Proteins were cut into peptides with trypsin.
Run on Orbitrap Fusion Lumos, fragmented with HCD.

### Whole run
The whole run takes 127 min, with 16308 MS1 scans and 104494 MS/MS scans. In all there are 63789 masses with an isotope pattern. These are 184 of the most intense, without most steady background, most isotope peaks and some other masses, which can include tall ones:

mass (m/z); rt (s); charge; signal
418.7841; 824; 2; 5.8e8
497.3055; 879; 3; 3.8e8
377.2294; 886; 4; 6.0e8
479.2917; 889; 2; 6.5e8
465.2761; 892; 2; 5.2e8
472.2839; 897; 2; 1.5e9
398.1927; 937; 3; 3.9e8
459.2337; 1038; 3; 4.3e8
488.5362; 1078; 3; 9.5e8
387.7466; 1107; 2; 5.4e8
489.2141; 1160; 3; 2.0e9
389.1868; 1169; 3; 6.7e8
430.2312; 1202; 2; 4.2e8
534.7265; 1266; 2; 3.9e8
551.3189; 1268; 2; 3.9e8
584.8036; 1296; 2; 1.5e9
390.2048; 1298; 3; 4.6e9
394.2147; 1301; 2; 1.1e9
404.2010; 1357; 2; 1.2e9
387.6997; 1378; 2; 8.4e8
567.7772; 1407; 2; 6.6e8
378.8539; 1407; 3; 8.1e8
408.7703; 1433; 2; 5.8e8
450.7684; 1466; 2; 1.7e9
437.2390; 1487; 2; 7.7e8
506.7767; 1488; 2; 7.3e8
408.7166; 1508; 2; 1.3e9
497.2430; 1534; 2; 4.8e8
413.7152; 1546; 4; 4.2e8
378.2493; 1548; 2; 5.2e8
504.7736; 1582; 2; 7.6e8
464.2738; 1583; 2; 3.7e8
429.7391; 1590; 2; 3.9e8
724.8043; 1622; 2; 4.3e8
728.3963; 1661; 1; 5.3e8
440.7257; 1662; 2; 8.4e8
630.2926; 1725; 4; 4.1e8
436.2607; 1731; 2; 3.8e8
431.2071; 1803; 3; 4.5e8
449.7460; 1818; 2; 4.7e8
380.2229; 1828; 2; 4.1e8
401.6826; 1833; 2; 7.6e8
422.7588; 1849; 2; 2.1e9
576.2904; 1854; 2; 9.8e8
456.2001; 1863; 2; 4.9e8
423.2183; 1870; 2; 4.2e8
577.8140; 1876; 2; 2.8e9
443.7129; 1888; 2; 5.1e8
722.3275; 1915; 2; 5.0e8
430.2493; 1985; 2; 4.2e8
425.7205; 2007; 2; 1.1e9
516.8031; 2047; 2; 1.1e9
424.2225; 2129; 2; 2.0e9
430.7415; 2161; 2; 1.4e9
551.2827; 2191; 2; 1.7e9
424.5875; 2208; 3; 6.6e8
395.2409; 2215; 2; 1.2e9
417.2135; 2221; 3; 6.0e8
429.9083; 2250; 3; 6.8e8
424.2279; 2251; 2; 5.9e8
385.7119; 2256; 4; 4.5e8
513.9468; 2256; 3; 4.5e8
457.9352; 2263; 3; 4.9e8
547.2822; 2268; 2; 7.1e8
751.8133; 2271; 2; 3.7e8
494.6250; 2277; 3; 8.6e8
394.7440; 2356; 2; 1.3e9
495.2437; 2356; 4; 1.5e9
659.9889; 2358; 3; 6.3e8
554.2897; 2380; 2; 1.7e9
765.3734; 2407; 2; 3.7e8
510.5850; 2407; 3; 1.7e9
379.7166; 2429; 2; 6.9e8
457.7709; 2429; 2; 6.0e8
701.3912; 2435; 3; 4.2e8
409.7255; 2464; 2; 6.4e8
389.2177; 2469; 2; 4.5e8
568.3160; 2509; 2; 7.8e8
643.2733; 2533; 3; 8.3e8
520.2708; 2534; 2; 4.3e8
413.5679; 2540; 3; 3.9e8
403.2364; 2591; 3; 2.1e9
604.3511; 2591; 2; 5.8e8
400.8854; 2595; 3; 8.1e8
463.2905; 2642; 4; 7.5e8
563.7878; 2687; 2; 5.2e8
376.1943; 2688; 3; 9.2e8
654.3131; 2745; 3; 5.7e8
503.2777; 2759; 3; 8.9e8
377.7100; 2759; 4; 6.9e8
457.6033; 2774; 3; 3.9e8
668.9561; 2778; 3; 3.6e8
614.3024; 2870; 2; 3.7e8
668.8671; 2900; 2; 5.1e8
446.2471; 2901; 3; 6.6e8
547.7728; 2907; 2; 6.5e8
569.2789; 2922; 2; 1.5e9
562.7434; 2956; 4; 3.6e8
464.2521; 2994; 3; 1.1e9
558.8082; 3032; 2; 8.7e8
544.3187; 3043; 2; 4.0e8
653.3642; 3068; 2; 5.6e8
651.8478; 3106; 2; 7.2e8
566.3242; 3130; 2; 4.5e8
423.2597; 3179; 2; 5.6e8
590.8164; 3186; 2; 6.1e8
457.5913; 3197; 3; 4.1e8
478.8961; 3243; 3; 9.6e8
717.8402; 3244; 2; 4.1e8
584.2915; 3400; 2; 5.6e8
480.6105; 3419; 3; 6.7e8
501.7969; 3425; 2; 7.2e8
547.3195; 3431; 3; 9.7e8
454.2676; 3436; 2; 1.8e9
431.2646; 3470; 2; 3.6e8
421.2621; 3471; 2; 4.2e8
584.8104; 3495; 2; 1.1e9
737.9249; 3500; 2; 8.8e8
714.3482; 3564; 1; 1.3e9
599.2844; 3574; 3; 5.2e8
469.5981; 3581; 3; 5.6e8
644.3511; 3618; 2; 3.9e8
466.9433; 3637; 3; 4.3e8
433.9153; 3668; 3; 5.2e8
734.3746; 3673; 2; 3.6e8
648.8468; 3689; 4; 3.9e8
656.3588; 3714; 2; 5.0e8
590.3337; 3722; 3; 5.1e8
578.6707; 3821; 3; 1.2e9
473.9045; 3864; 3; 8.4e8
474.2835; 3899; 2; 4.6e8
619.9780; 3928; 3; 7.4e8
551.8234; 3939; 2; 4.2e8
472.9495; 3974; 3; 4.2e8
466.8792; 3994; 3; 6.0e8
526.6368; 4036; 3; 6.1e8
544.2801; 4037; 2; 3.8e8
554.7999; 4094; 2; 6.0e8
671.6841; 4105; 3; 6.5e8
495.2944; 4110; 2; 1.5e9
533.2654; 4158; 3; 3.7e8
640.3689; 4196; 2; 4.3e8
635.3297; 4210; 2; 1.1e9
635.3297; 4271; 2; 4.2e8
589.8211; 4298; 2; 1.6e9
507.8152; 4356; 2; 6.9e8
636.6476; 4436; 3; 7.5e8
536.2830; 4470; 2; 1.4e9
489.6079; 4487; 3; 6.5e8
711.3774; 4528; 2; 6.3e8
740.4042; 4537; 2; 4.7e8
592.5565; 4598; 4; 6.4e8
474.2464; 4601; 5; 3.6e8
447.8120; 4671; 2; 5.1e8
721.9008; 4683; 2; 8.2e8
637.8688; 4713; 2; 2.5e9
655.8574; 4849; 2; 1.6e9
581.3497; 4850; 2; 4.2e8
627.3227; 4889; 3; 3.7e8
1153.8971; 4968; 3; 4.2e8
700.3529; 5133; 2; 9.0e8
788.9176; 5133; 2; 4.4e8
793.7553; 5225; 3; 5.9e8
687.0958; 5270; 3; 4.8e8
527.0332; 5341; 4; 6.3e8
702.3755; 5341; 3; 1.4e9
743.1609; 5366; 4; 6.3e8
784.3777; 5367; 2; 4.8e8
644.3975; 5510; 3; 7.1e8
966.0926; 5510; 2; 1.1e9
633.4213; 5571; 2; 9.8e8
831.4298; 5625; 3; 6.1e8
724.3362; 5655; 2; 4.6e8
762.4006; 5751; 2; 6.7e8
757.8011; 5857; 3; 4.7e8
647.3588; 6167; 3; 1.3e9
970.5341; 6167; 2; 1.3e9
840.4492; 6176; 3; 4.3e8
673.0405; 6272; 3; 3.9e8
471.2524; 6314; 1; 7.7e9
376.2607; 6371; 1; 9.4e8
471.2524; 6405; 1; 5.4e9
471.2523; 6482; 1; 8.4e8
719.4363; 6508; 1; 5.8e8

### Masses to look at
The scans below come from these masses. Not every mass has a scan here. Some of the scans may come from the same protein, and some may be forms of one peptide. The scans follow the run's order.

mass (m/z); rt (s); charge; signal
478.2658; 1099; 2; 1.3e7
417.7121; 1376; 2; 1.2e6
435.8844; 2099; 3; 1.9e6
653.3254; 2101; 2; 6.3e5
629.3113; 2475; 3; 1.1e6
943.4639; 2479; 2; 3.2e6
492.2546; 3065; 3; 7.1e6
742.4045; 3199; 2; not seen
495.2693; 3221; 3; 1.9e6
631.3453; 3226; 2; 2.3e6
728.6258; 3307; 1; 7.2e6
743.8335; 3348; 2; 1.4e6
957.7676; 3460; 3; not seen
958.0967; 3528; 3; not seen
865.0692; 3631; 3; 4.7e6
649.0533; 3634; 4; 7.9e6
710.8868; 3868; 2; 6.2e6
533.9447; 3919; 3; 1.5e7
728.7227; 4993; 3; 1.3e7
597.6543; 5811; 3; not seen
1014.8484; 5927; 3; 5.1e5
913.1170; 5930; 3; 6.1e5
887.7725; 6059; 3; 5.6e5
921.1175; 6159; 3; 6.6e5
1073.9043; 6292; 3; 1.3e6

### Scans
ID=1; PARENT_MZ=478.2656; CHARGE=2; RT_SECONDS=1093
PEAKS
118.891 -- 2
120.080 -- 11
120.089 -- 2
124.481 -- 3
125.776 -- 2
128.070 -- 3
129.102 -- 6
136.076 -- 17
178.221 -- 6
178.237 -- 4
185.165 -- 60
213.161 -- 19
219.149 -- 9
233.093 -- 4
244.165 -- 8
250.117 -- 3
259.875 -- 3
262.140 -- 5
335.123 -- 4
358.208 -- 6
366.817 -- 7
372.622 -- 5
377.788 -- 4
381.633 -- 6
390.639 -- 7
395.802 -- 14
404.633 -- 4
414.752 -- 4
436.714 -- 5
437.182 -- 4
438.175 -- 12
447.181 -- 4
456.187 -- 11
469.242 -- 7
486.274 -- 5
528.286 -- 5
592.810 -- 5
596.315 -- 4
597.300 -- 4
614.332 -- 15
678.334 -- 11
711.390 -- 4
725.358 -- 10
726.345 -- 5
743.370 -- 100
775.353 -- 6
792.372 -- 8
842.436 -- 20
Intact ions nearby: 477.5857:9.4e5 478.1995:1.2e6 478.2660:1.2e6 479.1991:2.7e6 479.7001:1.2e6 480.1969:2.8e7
Call: LVEQQNPK (prob. 0.99)
Fragment annotation: 244.17 y2 | 358.21 y3 | 486.27 y4 | 614.33 y5 | 743.37 y6 | 842.44 y7 | 213.16 b2 | 129.10 y1-H2O | 469.24 y4-NH3 | 597.30 y5-NH3 | 725.36 y6-H2O | 726.35 y6-NH3 | 185.17 a2

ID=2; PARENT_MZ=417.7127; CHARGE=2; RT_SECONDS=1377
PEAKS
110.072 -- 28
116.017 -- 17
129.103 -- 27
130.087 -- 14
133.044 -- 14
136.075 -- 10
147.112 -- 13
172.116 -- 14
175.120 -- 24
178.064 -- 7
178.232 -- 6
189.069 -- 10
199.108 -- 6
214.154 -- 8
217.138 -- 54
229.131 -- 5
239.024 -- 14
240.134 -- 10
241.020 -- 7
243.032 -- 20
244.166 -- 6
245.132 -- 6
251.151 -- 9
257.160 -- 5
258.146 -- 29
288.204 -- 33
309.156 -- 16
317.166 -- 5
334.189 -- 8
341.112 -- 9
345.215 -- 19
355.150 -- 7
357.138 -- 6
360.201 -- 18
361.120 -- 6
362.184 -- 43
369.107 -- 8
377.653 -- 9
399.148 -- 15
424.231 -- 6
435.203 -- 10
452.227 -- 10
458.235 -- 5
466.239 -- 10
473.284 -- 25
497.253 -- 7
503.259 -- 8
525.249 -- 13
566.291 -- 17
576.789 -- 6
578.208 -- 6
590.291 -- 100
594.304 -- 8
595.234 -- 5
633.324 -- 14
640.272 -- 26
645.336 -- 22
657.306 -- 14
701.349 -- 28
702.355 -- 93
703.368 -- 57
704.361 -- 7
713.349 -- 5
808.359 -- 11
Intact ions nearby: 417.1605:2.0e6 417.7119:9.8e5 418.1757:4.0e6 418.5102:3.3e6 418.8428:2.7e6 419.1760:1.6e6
Call: MLSAQER (prob. 0.90)
Fragment annotation: 175.12 y1 | 503.26 y4 | 590.29 y5 | 703.37 y6 | 245.13 b2 | 217.14 a2
Probable second peptide in the scan: MGGDIANR, 2+, precursor 417.20. Ions: 189.07 b2 | 360.20 y3 | 361.12 b4 | 473.28 y4 | 645.34 y6 | 702.36 y7

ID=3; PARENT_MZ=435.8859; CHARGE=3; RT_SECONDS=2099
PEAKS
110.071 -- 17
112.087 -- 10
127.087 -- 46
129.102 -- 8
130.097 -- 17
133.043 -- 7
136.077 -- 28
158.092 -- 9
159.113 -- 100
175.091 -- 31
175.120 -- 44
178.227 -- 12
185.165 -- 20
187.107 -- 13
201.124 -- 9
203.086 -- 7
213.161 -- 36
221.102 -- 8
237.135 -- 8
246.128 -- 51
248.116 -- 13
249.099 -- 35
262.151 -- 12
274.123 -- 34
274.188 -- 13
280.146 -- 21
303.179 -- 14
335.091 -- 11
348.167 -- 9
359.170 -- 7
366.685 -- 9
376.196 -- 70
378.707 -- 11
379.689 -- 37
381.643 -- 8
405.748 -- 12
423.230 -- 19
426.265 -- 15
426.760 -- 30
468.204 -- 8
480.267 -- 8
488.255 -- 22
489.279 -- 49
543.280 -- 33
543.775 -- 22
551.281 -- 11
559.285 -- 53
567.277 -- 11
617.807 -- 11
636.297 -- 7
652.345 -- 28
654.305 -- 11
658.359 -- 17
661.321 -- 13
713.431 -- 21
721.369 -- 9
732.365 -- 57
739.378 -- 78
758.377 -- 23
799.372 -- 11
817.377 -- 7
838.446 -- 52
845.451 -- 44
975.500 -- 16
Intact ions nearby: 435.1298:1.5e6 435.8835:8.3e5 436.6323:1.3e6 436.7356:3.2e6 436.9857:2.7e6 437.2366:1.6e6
Call: AMQHVSYLNSR (prob. 0.99)
Fragment annotation: 175.12 y1 | 262.15 y2 | 376.20 y3 | 489.28 y4 | 652.35 y5 | 739.38 y6 | 838.45 y7 | 975.50 y8 | 488.26 y8(2+) | 617.81 y10(2+) | 203.09 b2 | 468.20 b4 | 567.28 b5 | 654.31 b6 | 817.38 b7 | 158.09 y1-NH3 | 359.17 y3-NH3 | 721.37 y6-H2O | 543.28 y9-H2O(2+) | 543.78 y9-NH3(2+) | 636.30 b6-H2O | 175.09 a2 | 110.07 imm(H) | 112.09 imm(R-NH3) | 136.08 imm(Y)

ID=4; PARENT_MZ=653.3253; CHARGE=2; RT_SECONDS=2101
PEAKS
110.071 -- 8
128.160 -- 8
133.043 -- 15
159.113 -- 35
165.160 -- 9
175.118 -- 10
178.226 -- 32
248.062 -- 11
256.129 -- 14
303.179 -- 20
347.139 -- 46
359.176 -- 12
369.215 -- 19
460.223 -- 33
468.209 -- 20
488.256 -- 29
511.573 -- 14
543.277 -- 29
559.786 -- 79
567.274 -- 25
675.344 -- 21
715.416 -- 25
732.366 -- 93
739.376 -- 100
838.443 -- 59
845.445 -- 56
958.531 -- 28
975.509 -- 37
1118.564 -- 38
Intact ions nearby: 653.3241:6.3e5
The same neutral mass as scan 3, at another charge and at about the same time. Recurring here: scan 3's b4, b5, y1, y6, y7, y8 and y8(2+).
Call: AMQHVSYLNSR (prob. 0.90)
Fragment annotation: 175.12 y1 | 739.38 y6 | 838.44 y7 | 975.51 y8 | 488.26 y8(2+) | 468.21 b4 | 567.27 b5 | 543.28 y9-H2O(2+) | 110.07 imm(H)

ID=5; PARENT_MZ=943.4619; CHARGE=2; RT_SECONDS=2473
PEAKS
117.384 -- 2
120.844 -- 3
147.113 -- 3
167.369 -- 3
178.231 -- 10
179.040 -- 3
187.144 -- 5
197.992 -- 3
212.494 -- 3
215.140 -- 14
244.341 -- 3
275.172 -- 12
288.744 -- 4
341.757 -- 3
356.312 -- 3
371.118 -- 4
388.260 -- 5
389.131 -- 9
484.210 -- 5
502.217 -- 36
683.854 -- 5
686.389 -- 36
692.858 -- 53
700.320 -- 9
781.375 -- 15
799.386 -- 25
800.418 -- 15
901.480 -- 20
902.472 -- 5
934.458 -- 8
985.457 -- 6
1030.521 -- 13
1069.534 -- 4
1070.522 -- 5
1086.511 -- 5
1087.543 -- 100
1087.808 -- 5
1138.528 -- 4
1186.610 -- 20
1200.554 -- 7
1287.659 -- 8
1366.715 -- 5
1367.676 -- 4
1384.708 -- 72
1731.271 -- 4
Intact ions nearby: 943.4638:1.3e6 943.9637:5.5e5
Call: LTDGDPTVGETNPSNIQK (prob. 0.99)
Fragment annotation: 147.11 y1 | 275.17 y2 | 388.26 y3 | 686.39 y6 | 800.42 y7 | 901.48 y8 | 1030.52 y9 | 1087.54 y10 | 1186.61 y11 | 1287.66 y12 | 1384.71 y13 | 692.86 y13(2+) | 215.14 b2 | 502.22 b5 | 700.32 b7 | 799.39 b8 | 985.46 b10 | 1086.51 b11 | 1200.55 b12 | 1069.53 y10-H2O | 1070.52 y10-NH3 | 1366.72 y13-H2O | 1367.68 y13-NH3 | 683.85 y13-H2O(2+) | 484.21 b5-H2O | 781.38 b8-H2O | 187.14 a2 | 934.46 parent-H2O(2+) | 389.13 internal TDGD

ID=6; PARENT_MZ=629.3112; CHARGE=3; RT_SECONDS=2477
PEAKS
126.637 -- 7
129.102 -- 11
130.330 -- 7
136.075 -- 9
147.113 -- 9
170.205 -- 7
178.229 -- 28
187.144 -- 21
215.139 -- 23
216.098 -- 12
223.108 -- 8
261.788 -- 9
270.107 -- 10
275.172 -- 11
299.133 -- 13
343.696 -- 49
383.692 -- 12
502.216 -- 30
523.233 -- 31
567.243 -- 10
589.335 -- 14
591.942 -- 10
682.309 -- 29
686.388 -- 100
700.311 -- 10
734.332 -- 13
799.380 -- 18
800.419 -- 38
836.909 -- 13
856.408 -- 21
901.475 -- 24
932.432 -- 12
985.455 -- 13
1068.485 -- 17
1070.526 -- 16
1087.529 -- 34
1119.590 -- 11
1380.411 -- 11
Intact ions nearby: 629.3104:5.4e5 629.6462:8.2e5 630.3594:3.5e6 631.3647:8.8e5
Same neutral mass as scan 5, in a different charge state and at about the same time. Shared peaks include scan 5's b8, b10, y1, y2, y6, y7, y8 and y10.
Call: LTDGDPTVGETNPSNIQK (prob. 0.99)
Fragment annotation: 147.11 y1 | 275.17 y2 | 589.34 y5 | 686.39 y6 | 343.70 y6(2+) | 800.42 y7 | 901.48 y8 | 1087.53 y10 | 215.14 b2 | 502.22 b5 | 700.31 b7 | 799.38 b8 | 856.41 b9 | 985.46 b10 | 129.10 y1-H2O | 1070.53 y10-NH3 | 682.31 b7-H2O | 1068.49 b11-H2O | 187.14 a2 | 216.10 internal TN | 270.11 internal GDP | 299.13 internal NPS

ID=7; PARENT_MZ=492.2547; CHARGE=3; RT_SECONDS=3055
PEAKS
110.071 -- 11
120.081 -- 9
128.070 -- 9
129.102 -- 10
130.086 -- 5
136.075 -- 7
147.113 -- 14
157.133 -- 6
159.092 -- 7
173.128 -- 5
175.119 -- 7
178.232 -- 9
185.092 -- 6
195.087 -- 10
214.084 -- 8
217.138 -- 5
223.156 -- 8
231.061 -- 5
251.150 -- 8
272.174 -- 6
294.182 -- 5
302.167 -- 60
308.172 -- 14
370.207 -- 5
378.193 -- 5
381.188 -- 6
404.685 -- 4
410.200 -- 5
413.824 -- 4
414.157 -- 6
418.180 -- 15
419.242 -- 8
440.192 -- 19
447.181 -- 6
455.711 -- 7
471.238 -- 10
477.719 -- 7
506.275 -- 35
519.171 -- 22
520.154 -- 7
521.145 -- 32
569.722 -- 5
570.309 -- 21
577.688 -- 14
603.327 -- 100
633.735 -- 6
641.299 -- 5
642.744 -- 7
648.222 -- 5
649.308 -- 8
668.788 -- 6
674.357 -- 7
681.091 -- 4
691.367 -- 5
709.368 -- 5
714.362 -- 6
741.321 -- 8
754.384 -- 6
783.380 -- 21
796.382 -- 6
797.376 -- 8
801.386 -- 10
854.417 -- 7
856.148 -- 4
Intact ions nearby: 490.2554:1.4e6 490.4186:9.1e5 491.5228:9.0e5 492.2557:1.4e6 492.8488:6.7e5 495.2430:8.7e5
Call: GHIYVSGSAPSFPR (prob. 0.99)
Fragment annotation: 175.12 y1 | 272.17 y2 | 419.24 y3 | 506.28 y4 | 603.33 y5 | 302.17 y5(2+) | 674.36 y6 | 709.37 y13(2+) | 195.09 b2 | 308.17 b3 | 471.24 b4 | 570.31 b5 | 714.36 b7 | 801.39 b8 | 783.38 b8-H2O | 854.42 b9-H2O | 185.09 internal PS | 223.16 internal HI-CO | 251.15 internal HI | 110.07 imm(H) | 120.08 imm(F) | 136.08 imm(Y)

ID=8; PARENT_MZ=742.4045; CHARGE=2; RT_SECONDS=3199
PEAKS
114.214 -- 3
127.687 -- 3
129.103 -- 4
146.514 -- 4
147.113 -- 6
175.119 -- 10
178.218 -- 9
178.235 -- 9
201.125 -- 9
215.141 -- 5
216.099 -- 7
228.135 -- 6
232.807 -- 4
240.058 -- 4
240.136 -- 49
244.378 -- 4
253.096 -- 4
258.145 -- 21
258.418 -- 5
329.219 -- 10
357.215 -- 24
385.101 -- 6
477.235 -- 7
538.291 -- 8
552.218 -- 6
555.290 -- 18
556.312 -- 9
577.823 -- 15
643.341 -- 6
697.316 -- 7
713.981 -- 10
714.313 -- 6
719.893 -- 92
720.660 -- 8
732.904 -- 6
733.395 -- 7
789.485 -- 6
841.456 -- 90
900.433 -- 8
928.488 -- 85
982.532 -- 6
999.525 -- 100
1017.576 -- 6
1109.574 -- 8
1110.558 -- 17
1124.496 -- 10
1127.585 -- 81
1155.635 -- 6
Call: GSLVQASPANLEAAR (prob. 0.90)
Fragment annotation: 175.12 y1 | 841.46 y8 | 928.49 y9 | 999.53 y10 | 1127.59 y11 | 258.15 b3 | 357.22 b4 | 556.31 b6 | 643.34 b7 | 1109.57 y11-H2O | 1110.56 y11-NH3 | 555.29 y11-H2O(2+) | 240.14 b3-H2O | 329.22 a4 | 733.40 parent-H2O(2+) | 201.13 internal SL | 228.14 internal VQ

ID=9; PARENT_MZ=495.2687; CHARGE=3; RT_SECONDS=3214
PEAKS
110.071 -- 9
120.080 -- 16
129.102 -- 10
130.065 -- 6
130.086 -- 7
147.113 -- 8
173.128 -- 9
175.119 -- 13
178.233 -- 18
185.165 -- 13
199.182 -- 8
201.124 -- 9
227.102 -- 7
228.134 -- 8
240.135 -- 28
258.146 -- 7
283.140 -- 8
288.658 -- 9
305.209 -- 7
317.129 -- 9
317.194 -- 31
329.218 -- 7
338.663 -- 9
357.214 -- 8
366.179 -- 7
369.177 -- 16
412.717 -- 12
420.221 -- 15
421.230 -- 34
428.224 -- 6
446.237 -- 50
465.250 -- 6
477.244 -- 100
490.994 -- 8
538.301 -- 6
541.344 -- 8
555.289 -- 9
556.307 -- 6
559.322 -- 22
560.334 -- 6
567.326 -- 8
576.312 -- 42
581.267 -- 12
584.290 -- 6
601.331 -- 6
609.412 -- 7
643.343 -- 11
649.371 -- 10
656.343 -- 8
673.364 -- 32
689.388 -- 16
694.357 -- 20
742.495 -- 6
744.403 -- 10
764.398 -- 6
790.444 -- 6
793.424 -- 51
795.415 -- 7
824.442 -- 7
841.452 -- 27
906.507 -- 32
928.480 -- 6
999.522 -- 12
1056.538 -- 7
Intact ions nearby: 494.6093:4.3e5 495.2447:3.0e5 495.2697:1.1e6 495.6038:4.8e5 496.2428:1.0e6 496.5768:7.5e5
Same neutral mass as scan 8, at another charge and at about the same time. Shared peaks include that scan's b3, b4, b6, b7, y1, y8, y9 and y10.
Call: GSLVQASPANLEAAR (prob. 0.99)
Fragment annotation: 175.12 y1 | 317.19 y3 | 446.24 y4 | 559.32 y5 | 673.36 y6 | 744.40 y7 | 841.45 y8 | 421.23 y8(2+) | 928.48 y9 | 999.52 y10 | 258.15 b3 | 357.21 b4 | 556.31 b6 | 643.34 b7 | 428.22 y4-H2O | 656.34 y6-NH3 | 412.72 y8-NH3(2+) | 555.29 y11-H2O(2+) | 240.14 b3-H2O | 538.30 b6-H2O | 793.42 b9-H2O | 329.22 a4 | 173.13 internal SL-CO | 201.12 internal SL | 228.13 internal VQ | 283.14 internal PAN
Probable second peptide in the scan: SQIHDIVLVGGSTR, 3+, precursor 494.61. Ions: 420.22 y4 | 477.24 y5 | 576.31 y6 | 581.27 b5 | 694.36 b6 | 906.51 b8

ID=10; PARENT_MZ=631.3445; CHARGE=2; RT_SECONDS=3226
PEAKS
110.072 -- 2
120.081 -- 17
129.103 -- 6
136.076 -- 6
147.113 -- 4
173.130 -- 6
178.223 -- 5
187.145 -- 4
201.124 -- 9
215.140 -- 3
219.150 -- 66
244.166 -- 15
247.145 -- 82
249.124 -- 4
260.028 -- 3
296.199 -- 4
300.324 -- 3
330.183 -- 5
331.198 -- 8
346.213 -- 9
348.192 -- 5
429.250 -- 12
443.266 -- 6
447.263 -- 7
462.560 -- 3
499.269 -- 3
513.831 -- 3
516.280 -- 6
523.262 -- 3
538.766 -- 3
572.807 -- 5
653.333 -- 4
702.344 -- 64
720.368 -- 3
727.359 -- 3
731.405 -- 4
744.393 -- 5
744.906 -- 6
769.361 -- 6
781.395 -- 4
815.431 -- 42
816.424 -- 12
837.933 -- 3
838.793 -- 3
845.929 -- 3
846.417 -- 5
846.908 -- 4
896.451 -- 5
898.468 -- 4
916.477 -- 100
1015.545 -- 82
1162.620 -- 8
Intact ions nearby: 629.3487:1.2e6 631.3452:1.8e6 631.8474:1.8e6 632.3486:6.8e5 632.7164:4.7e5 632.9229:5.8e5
Call: VFVTIADNASPK (prob. 0.99)
Fragment annotation: 147.11 y1 | 244.17 y2 | 331.20 y3 | 516.28 y5 | 702.34 y7 | 815.43 y8 | 916.48 y9 | 1015.55 y10 | 1162.62 y11 | 247.15 b2 | 346.21 b3 | 447.26 b4 | 129.10 y1-H2O | 898.47 y9-H2O | 499.27 y10-H2O(2+) | 572.81 y11-H2O(2+) | 429.25 b4-H2O | 219.15 a2 | 173.13 internal VT-CO | 187.15 internal TI-CO | 201.12 internal VT | 215.14 internal TI | 330.18 internal FVT-H2O | 348.19 internal FVT | 120.08 imm(F)

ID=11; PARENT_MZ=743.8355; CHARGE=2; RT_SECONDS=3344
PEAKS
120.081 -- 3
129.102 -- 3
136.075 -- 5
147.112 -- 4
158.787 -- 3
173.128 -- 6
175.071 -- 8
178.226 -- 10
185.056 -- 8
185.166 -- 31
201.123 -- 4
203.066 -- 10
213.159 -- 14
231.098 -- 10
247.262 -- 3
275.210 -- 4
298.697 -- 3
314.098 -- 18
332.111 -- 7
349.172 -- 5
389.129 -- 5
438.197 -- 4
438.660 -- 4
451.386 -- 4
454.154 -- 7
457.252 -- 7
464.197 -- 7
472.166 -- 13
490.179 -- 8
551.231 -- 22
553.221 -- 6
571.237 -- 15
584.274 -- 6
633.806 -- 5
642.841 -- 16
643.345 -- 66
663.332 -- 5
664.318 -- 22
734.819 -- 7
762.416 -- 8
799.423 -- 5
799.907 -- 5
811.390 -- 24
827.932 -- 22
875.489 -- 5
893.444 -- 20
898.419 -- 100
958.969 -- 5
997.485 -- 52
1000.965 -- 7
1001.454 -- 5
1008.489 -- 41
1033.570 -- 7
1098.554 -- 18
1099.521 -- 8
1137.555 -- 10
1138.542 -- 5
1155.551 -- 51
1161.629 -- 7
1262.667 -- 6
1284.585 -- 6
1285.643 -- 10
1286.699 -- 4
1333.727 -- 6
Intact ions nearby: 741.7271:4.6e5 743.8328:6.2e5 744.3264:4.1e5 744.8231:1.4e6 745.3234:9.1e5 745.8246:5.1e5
Call: DSEGTVSFLSDSDK (prob. 0.99)
Fragment annotation: 147.11 y1 | 349.17 y3 | 464.20 y4 | 551.23 y5 | 664.32 y6 | 811.39 y7 | 898.42 y8 | 997.49 y9 | 1155.55 y11 | 1284.59 y12 | 203.07 b2 | 332.11 b3 | 389.13 b4 | 490.18 b5 | 129.10 y1-H2O | 1137.56 y11-H2O | 1138.54 y11-NH3 | 633.81 y12-H2O(2+) | 185.06 b2-H2O | 314.10 b3-H2O | 472.17 b5-H2O | 571.24 b6-H2O | 175.07 a2 | 734.82 parent-H2O(2+) | 173.13 internal TV-CO | 201.12 internal TV | 120.08 imm(F)
Probable second peptide in the scan: LVTEMGTYATQSALSSSRPTK, 3+, precursor 743.38. Ions: 213.16 b2 | 762.42 y7 | 875.49 y8 | 1033.57 y10 | 1161.63 y11 | 1262.67 y12

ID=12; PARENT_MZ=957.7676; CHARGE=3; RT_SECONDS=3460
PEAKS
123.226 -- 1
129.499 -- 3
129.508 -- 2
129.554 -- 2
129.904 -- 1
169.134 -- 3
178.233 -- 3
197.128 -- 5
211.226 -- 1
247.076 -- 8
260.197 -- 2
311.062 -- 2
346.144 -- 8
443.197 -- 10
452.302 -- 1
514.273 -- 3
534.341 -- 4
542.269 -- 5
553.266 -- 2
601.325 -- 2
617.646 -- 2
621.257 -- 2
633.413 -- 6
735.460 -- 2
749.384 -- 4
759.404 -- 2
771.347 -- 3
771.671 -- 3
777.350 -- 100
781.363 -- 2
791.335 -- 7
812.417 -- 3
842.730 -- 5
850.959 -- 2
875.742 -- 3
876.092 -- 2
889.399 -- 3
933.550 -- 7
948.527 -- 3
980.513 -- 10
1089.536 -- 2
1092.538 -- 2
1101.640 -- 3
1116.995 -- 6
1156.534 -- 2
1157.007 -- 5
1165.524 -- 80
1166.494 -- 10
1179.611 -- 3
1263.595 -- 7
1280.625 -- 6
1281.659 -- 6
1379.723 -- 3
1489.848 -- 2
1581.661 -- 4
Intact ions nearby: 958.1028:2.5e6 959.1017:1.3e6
Call: MDVPVPPEQTPVPQDC[Carbamidomethyl]YHGNGQSYR (prob. 0.90)
Fragment annotation: 781.36 y7 | 621.26 y10(2+) | 1581.66 y13 | 791.34 y13(2+) | 889.40 y15(2+) | 1117.00 y19(2+) | 1165.52 y20(2+) | 1263.60 y22(2+) | 842.73 y22(3+) | 875.74 y23(3+) | 247.08 b2 | 346.14 b3 | 443.20 b4 | 542.27 b5 | 1156.53 y20-H2O(2+) | 1157.01 y20-NH3(2+) | 514.27 a5 | 553.27 internal PPEQT

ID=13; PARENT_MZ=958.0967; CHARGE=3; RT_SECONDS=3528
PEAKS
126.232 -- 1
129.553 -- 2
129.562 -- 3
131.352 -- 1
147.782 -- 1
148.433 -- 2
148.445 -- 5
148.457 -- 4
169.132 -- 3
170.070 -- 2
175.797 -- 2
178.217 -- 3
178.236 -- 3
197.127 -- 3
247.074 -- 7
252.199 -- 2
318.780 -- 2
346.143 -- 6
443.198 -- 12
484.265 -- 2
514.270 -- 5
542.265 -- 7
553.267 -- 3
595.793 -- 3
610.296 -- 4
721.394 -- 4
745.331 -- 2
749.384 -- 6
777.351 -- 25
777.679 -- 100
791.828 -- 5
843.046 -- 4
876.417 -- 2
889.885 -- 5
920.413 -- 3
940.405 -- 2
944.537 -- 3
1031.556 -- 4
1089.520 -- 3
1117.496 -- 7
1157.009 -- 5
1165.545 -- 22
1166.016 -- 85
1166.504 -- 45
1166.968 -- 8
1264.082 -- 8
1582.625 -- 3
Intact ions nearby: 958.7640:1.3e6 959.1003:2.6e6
Against scan 12, the neutral mass is about 0.99 Da heavier. Shared peaks include that scan's b2, b3, b4 and b5. Shifted by that mass, divided by the ion's charge: that scan's y13 to 1582.63, y13(2+) to 791.83, y15(2+) to 889.89, y19(2+) to 1117.50, y20(2+) to 1166.02.
Call: MDVPVPPEQTPVPQDC[Carbamidomethyl]YHGN[Deamidated]GQSYR (prob. 0.85)
Fragment annotation: 553.27 y4 | 610.30 y5 | 1582.63 y13 | 791.83 y13(2+) | 889.89 y15(2+) | 940.41 y16(2+) | 1117.50 y19(2+) | 1166.02 y20(2+) | 1264.08 y22(2+) | 843.05 y22(3+) | 247.07 b2 | 346.14 b3 | 443.20 b4 | 542.27 b5 | 1157.01 y20-H2O(2+) | 514.27 a5

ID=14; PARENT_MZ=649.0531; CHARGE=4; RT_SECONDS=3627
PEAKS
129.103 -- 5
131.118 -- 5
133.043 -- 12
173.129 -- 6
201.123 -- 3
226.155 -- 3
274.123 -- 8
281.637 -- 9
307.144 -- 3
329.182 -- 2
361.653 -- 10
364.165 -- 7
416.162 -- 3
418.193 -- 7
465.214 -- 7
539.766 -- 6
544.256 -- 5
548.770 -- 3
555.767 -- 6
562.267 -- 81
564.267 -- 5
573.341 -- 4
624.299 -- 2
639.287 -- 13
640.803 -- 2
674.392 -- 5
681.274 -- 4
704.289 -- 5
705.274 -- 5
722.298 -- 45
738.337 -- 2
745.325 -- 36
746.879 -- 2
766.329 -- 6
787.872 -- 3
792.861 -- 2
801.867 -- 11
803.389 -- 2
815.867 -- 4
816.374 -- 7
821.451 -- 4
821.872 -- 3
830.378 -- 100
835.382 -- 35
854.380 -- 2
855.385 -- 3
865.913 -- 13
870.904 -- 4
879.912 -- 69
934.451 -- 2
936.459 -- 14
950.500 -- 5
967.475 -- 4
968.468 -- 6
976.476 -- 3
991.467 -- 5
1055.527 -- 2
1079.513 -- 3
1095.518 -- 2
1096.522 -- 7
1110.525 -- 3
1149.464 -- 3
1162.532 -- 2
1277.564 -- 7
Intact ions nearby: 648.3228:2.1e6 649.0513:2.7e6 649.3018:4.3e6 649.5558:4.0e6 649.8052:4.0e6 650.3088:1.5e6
Call: KPPDADGC[Carbamidomethyl]LHADPDLGVLC[Carbamidomethyl]PTGC[Carbamidomethyl]K (prob. 0.99)
Fragment annotation: 307.14 y2 | 364.17 y3 | 465.21 y4 | 562.27 y5 | 281.64 y5(2+) | 722.30 y6 | 361.65 y6(2+) | 835.38 y7 | 418.19 y7(2+) | 934.45 y8 | 991.47 y9 | 226.16 b2 | 624.30 b6 | 1162.53 b11 | 1277.56 b12 | 639.29 b12(2+) | 745.33 b14(2+) | 801.87 b15(2+) | 830.38 b16(2+) | 879.91 b17(2+) | 936.46 b18(2+) | 816.37 b23(3+) | 129.10 y1-H2O | 544.26 y5-H2O | 704.29 y6-H2O | 705.27 y6-NH3 | 792.86 b15-H2O(2+) | 821.87 b16-NH3(2+) | 870.90 b17-H2O(2+) | 274.12 internal C[Carbamidomethyl]L | 416.16 internal C[Carbamidomethyl]PTG | 133.04 imm(C(cam))

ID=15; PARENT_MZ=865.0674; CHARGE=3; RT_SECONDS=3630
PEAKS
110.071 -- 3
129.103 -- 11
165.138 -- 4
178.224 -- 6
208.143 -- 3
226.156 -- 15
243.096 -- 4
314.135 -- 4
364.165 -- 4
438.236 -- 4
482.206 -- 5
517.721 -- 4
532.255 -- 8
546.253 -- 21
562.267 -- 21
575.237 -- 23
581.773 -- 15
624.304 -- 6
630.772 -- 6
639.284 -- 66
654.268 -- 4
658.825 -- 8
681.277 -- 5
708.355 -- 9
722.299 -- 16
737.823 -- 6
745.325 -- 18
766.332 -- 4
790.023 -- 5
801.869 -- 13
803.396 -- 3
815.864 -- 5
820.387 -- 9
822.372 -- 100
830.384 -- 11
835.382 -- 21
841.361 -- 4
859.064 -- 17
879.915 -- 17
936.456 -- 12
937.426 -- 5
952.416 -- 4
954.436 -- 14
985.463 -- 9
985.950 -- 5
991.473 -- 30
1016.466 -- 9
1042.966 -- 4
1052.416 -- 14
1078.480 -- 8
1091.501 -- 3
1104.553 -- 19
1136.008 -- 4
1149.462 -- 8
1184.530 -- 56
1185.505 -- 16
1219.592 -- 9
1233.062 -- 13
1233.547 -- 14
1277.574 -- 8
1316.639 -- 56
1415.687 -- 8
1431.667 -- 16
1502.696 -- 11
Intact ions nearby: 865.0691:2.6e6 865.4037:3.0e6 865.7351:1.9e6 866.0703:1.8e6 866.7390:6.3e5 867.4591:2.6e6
The same neutral mass as scan 14, in a different charge state and at about the same time. Recurring here: that scan's b16(2+), b17(2+), b18(2+), y3, y5, y6, y7 and y9.
Call: KPPDADGC[Carbamidomethyl]LHADPDLGVLC[Carbamidomethyl]PTGC[Carbamidomethyl]K (prob. 0.99)
Fragment annotation: 364.17 y3 | 562.27 y5 | 722.30 y6 | 835.38 y7 | 991.47 y9 | 1104.55 y10 | 1219.59 y11 | 1316.64 y12 | 658.83 y12(2+) | 1431.67 y13 | 1502.70 y14 | 820.39 y15(2+) | 985.46 y18(2+) | 1042.97 y19(2+) | 1078.48 y20(2+) | 1136.01 y21(2+) | 1184.53 y22(2+) | 790.02 y22(3+) | 1233.06 y23(2+) | 822.37 y23(3+) | 226.16 b2 | 438.24 b4 | 624.30 b6 | 841.36 b8 | 954.44 b9 | 1091.50 b10 | 546.25 b10(2+) | 581.77 b11(2+) | 1277.57 b12 | 639.28 b12(2+) | 745.33 b14(2+) | 801.87 b15(2+) | 830.38 b16(2+) | 879.92 b17(2+) | 936.46 b18(2+) | 1016.47 b19(2+) | 129.10 y1-H2O | 208.14 b2-H2O | 937.43 b9-NH3 | 630.77 b12-NH3(2+) | 859.06 parent-H2O(3+) | 110.07 imm(H)

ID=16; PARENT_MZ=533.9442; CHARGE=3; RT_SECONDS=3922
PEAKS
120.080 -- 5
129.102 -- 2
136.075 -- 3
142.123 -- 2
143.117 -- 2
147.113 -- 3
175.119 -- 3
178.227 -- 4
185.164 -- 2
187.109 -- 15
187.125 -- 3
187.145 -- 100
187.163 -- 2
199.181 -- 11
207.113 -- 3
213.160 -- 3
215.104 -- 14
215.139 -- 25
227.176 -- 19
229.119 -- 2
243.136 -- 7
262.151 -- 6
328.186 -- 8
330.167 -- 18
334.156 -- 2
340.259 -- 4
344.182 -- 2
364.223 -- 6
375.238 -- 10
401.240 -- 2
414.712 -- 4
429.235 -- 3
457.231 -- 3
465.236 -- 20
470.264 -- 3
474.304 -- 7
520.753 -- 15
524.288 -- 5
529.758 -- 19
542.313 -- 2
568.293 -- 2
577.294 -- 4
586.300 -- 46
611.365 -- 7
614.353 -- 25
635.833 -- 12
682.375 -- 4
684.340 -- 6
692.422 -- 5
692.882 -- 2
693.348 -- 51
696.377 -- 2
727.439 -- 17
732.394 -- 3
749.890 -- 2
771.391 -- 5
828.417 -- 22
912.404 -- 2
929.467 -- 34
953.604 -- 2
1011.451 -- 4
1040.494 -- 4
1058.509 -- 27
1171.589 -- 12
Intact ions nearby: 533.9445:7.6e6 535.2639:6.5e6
Call: TLDVLETGC[Carbamidomethyl]HVLSR (prob. 0.99)
Fragment annotation: 175.12 y1 | 262.15 y2 | 375.24 y3 | 474.30 y4 | 611.37 y5 | 771.39 y6 | 828.42 y7 | 414.71 y7(2+) | 929.47 y8 | 465.24 y8(2+) | 1058.51 y9 | 529.76 y9(2+) | 1171.59 y10 | 586.30 y10(2+) | 635.83 y11(2+) | 693.35 y12(2+) | 749.89 y13(2+) | 215.14 b2 | 330.17 b3 | 429.24 b4 | 1040.49 y9-H2O | 520.75 y9-H2O(2+) | 577.29 y10-H2O(2+) | 684.34 y12-H2O(2+) | 187.15 a2 | 401.24 a4 | 185.16 internal VL-CO | 187.11 internal DV-CO | 213.16 internal VL | 215.10 internal DV | 229.12 internal LD | 243.14 internal LE | 328.19 internal LDV | 344.18 internal LET | 457.23 internal DVLE

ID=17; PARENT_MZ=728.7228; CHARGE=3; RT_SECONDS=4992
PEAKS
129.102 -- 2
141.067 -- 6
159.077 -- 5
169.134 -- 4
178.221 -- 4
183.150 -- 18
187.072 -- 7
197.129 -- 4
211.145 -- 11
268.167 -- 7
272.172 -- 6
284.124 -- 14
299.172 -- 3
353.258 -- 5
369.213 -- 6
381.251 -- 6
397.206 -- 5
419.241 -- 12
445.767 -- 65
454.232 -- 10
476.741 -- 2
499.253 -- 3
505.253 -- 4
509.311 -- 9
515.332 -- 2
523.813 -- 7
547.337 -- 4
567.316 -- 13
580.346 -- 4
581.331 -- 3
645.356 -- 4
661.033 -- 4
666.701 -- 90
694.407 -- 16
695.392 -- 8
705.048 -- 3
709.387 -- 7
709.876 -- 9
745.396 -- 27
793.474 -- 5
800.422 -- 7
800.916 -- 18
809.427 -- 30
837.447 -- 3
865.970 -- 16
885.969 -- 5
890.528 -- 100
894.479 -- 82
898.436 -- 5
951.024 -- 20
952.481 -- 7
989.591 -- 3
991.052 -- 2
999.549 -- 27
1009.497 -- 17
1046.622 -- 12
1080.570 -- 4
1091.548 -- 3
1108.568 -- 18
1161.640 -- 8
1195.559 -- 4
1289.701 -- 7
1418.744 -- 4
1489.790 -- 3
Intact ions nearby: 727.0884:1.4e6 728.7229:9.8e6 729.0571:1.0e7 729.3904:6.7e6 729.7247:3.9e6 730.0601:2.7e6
Call: ADPLGLQAEQDGVPVFKFPR (prob. 0.99)
Fragment annotation: 272.17 y2 | 419.24 y3 | 547.34 y4 | 694.41 y5 | 793.47 y6 | 890.53 y7 | 445.77 y7(2+) | 989.59 y8 | 1046.62 y9 | 523.81 y9(2+) | 1161.64 y10 | 581.33 y10(2+) | 1289.70 y11 | 645.36 y11(2+) | 1418.74 y12 | 709.88 y12(2+) | 1489.79 y13 | 745.40 y13(2+) | 809.43 y14(2+) | 865.97 y15(2+) | 894.48 y16(2+) | 951.02 y17(2+) | 999.55 y18(2+) | 666.70 y18(3+) | 705.05 y19(3+) | 187.07 b2 | 284.12 b3 | 397.21 b4 | 454.23 b5 | 567.32 b6 | 1195.56 b12 | 800.42 y14-H2O(2+) | 800.92 y14-NH3(2+) | 885.97 y16-NH3(2+) | 159.08 a2 | 369.21 a4 | 169.13 internal VP-CO | 183.15 internal PL-CO | 197.13 internal VP | 211.15 internal PL | 268.17 internal PLG | 299.17 internal GLQ | 381.25 internal PLGL | 509.31 internal PLGLQ | 580.35 internal PLGLQA

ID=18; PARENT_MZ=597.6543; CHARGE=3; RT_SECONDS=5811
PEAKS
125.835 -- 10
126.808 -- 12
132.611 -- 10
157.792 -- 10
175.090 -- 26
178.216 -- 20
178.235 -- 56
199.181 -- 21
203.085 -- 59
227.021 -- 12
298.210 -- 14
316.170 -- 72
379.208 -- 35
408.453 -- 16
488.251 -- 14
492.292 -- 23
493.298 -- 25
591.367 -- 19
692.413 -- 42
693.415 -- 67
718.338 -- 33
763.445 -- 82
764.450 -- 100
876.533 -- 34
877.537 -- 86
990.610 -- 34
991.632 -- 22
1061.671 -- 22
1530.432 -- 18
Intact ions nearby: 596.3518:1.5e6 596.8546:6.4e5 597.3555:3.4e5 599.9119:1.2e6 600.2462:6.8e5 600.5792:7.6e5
Call: GLAHLVAGPAVRADRC[Carbamidomethyl]Q (prob. 0.70)
Fragment annotation: 488.25 y8(2+) | 379.21 b4 | 492.29 b5 | 591.37 b6
Probable second peptide in the scan: MALLATVLGRF, 2+, precursor 596.35. Ions: 203.09 b2 | 316.17 b3 | 692.41 y6 | 763.45 y7 | 876.53 y8

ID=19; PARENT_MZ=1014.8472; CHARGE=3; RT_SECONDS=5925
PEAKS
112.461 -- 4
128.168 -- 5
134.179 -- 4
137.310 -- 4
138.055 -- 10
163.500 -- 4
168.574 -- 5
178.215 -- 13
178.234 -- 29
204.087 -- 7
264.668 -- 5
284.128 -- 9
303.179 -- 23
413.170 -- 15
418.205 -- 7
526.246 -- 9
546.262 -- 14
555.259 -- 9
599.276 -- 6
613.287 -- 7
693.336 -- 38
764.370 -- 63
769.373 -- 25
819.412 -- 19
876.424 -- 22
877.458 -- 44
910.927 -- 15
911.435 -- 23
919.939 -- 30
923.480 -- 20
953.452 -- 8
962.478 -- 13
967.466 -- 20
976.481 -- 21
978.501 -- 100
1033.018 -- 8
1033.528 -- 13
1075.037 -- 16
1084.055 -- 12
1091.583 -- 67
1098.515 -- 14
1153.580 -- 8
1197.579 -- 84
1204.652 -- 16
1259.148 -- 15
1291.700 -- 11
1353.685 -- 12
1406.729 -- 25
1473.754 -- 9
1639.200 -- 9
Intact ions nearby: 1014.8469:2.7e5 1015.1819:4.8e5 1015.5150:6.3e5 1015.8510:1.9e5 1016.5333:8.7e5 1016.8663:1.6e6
Call: PADEISVDRDVPWGVDSLITLAFQDQR (prob. 0.99)
Fragment annotation: 303.18 y2 | 418.21 y3 | 546.26 y4 | 693.34 y5 | 764.37 y6 | 877.46 y7 | 978.50 y8 | 1091.58 y9 | 1204.65 y10 | 1291.70 y11 | 1406.73 y12 | 923.48 y16(2+) | 1259.15 y22(2+) | 284.13 b3 | 413.17 b4 | 526.25 b5 | 613.29 b6 | 1098.52 b10 | 1197.58 b11 | 769.37 b14(2+) | 876.42 b16(2+) | 919.94 b17(2+) | 976.48 b18(2+) | 1033.02 b19(2+) | 910.93 b17-H2O(2+) | 911.44 b17-NH3(2+) | 967.47 b18-H2O(2+) | 1075.04 b20-NH3(2+) | 555.26 internal PWGVD | 1033.53 b19(2+) M+1

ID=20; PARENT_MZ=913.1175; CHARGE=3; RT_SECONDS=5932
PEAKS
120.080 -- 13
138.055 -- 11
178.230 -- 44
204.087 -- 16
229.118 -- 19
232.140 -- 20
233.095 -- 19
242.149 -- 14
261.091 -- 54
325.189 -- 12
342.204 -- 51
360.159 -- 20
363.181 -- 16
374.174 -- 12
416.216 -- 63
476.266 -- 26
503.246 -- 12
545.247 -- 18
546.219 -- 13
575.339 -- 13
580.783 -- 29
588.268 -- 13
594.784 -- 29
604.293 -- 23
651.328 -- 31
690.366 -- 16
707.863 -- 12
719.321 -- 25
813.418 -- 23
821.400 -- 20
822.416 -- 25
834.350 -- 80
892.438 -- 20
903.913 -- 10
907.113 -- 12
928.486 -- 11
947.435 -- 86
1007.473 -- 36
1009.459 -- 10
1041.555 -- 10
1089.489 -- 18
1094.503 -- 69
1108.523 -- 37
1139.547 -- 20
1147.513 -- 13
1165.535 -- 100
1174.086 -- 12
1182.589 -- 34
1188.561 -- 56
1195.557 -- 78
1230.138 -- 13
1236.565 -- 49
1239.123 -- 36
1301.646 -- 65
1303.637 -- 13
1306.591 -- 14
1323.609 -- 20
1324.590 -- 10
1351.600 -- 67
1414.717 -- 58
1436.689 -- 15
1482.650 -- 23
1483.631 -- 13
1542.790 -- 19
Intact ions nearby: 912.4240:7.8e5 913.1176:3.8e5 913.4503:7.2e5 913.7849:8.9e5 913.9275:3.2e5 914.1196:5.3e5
Call: MELSDEVREVLLQTFLDDTSPGDK (prob. 0.99)
Fragment annotation: 416.22 y4 | 503.25 y5 | 604.29 y6 | 719.32 y7 | 360.16 y7(2+) | 834.35 y8 | 947.44 y9 | 1094.50 y10 | 1195.56 y11 | 1323.61 y12 | 1436.69 y13 | 1182.59 y21(2+) | 1239.12 y22(2+) | 1303.64 y23(2+) | 261.09 b2 | 374.17 b3 | 1089.49 b9 | 545.25 b9(2+) | 1188.56 b10 | 594.78 b10(2+) | 1301.65 b11 | 651.33 b11(2+) | 1414.72 b12 | 707.86 b12(2+) | 1542.79 b13 | 822.42 b14(2+) | 1306.59 y12-NH3 | 1174.09 y21-NH3(2+) | 1230.14 y22-H2O(2+) | 813.42 b14-H2O(2+) | 233.10 a2 | 907.11 parent-H2O(3+) | 242.15 internal LQ | 120.08 imm(F)
Probable second peptide in the scan: LDLMDAGTDAMDVLMGR, 2+, precursor 912.42. Ions: 229.12 b2 | 232.14 y2 | 342.20 b3 | 363.18 y3 | 476.27 y4 | 588.27 b5 | 690.37 y6 | 821.40 y7 | 892.44 y8 | 1007.47 y9 | 1165.54 y11 | 1236.57 y12 | 1351.60 y13 | 1482.65 y14

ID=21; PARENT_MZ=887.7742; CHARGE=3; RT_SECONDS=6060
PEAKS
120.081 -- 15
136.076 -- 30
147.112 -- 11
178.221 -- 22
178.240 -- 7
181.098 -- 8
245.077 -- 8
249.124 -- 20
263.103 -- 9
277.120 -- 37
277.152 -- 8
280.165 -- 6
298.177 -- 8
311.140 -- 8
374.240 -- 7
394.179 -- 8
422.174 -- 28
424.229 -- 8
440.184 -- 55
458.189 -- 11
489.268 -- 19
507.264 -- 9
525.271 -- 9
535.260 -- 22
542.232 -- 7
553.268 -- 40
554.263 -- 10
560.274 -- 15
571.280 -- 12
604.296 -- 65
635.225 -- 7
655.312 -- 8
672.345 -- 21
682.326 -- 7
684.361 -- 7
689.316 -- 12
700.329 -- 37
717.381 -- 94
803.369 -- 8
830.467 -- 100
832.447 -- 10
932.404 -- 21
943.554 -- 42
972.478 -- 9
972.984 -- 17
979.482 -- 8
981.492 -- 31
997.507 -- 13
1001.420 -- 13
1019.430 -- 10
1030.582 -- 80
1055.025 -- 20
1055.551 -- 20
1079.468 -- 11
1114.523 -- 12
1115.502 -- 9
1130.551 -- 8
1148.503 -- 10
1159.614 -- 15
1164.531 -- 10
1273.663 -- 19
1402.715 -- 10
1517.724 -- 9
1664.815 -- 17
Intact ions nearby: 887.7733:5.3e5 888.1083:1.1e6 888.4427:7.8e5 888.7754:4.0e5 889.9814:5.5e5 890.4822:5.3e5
Call: EFYLFPTVFDENESLLLDDNIK (prob. 0.99)
Fragment annotation: 147.11 y1 | 374.24 y3 | 489.27 y4 | 604.30 y5 | 717.38 y6 | 830.47 y7 | 943.55 y8 | 1030.58 y9 | 1159.61 y10 | 1273.66 y11 | 1402.72 y12 | 1517.72 y13 | 1664.82 y14 | 981.49 y17(2+) | 1055.03 y18(2+) | 277.12 b2 | 440.18 b3 | 553.27 b4 | 700.33 b5 | 997.51 b8 | 972.48 y17-H2O(2+) | 972.98 y17-NH3(2+) | 422.17 b3-H2O | 535.26 b4-H2O | 682.33 b5-H2O | 249.12 a2 | 525.27 a4 | 672.35 a5 | 245.08 internal DE | 263.10 internal FD | 280.17 internal PTV-H2O | 298.18 internal PTV | 311.14 internal FY | 458.19 internal LDDN | 560.27 internal PTVFD | 689.32 internal PTVFDE | 120.08 imm(F) | 136.08 imm(Y)

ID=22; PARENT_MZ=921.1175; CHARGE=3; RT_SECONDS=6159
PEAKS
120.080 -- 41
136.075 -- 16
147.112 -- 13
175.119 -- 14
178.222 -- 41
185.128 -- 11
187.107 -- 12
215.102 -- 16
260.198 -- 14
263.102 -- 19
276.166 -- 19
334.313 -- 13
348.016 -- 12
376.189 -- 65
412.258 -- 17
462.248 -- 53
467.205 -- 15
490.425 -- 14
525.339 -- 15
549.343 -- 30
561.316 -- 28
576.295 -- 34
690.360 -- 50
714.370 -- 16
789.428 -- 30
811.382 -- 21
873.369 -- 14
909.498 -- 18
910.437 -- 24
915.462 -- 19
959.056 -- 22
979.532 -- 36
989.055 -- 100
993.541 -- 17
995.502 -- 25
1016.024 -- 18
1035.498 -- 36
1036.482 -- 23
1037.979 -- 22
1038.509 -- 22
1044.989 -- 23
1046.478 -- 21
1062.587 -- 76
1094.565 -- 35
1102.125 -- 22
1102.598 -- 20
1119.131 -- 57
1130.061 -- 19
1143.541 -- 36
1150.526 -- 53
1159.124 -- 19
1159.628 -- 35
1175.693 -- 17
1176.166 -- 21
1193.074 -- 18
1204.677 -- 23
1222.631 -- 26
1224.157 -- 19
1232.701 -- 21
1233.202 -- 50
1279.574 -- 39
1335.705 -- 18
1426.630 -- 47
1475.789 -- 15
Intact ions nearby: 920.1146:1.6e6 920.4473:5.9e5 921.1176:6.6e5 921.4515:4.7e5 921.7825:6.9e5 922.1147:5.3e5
Call: IAPPAVC[Carbamidomethyl]QSAVQLFEDDMVEVWTR (prob. 0.99)
Fragment annotation: 175.12 y1 | 276.17 y2 | 462.25 y3 | 561.32 y4 | 690.36 y5 | 789.43 y6 | 1035.50 y8 | 1150.53 y9 | 1279.57 y10 | 1426.63 y11 | 185.13 b2 | 549.34 b6 | 995.50 b10 | 1094.57 b11 | 1222.63 b12 | 1335.71 b13 | 910.44 y15-H2O(2+) | 412.26 internal AVQL | 120.08 imm(F)

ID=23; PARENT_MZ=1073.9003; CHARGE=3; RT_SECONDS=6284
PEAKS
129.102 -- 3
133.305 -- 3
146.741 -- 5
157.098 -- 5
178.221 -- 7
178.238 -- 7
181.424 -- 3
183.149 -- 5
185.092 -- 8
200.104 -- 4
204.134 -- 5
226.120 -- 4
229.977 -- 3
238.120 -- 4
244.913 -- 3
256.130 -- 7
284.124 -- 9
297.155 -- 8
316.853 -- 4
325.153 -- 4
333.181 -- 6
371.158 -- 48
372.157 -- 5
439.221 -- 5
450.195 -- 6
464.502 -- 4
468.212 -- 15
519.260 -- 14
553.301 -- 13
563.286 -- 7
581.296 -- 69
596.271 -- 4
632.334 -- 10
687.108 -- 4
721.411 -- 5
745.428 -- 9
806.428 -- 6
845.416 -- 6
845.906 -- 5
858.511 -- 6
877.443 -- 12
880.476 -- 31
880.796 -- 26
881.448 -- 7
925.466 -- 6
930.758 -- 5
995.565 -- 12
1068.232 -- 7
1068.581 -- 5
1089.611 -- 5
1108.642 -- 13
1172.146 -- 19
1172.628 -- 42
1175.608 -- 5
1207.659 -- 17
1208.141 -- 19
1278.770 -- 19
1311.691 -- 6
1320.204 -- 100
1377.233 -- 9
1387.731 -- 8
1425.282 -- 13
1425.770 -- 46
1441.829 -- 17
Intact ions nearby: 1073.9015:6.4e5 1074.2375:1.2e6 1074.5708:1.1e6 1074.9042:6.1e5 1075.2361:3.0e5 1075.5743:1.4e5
Call: SPADPIPQAPAMSIETTAYGLLHLLLWEGK (prob. 0.99)
Fragment annotation: 204.13 y2 | 333.18 y3 | 519.26 y4 | 632.33 y5 | 745.43 y6 | 858.51 y7 | 995.57 y8 | 1108.64 y9 | 1278.77 y11 | 1441.83 y12 | 721.41 y12(2+) | 1172.15 y21(2+) | 1207.66 y22(2+) | 1320.20 y24(2+) | 1425.28 y26(2+) | 185.09 b2 | 256.13 b3 | 371.16 b4 | 468.21 b5 | 581.30 b6 | 877.44 b9 | 129.10 y1-H2O | 1311.69 y24-NH3(2+) | 238.12 b3-H2O | 450.20 b5-H2O | 563.29 b6-H2O | 157.10 a2 | 553.30 a6 | 1068.23 parent-NH3(3+) | 200.10 internal QA | 226.12 internal PQ | 284.12 internal PAD | 297.16 internal PQA

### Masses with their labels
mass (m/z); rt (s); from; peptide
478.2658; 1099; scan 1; LVEQQNPK
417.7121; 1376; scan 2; MLSAQER
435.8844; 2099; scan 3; AMQHVSYLNSR
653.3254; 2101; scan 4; AMQHVSYLNSR
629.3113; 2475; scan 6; LTDGDPTVGETNPSNIQK
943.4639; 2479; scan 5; LTDGDPTVGETNPSNIQK
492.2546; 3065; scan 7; GHIYVSGSAPSFPR
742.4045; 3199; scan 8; GSLVQASPANLEAAR
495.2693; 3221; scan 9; GSLVQASPANLEAAR
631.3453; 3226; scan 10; VFVTIADNASPK
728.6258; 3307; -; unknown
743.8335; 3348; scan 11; DSEGTVSFLSDSDK
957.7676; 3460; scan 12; MDVPVPPEQTPVPQDC[Carbamidomethyl]YHGNGQSYR
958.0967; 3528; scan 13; MDVPVPPEQTPVPQDC[Carbamidomethyl]YHGN[Deamidated]GQSYR
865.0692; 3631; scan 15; KPPDADGC[Carbamidomethyl]LHADPDLGVLC[Carbamidomethyl]PTGC[Carbamidomethyl]K
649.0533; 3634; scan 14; KPPDADGC[Carbamidomethyl]LHADPDLGVLC[Carbamidomethyl]PTGC[Carbamidomethyl]K
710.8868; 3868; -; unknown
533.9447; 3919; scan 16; TLDVLETGC[Carbamidomethyl]HVLSR
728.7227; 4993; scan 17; ADPLGLQAEQDGVPVFKFPR
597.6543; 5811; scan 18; GLAHLVAGPAVRADRC[Carbamidomethyl]Q (uncertain)
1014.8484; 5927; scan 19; PADEISVDRDVPWGVDSLITLAFQDQR
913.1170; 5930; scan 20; MELSDEVREVLLQTFLDDTSPGDK
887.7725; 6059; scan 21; EFYLFPTVFDENESLLLDDNIK
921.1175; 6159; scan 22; IAPPAVC[Carbamidomethyl]QSAVQLFEDDMVEVWTR
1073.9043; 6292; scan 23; SPADPIPQAPAMSIETTAYGLLHLLLWEGK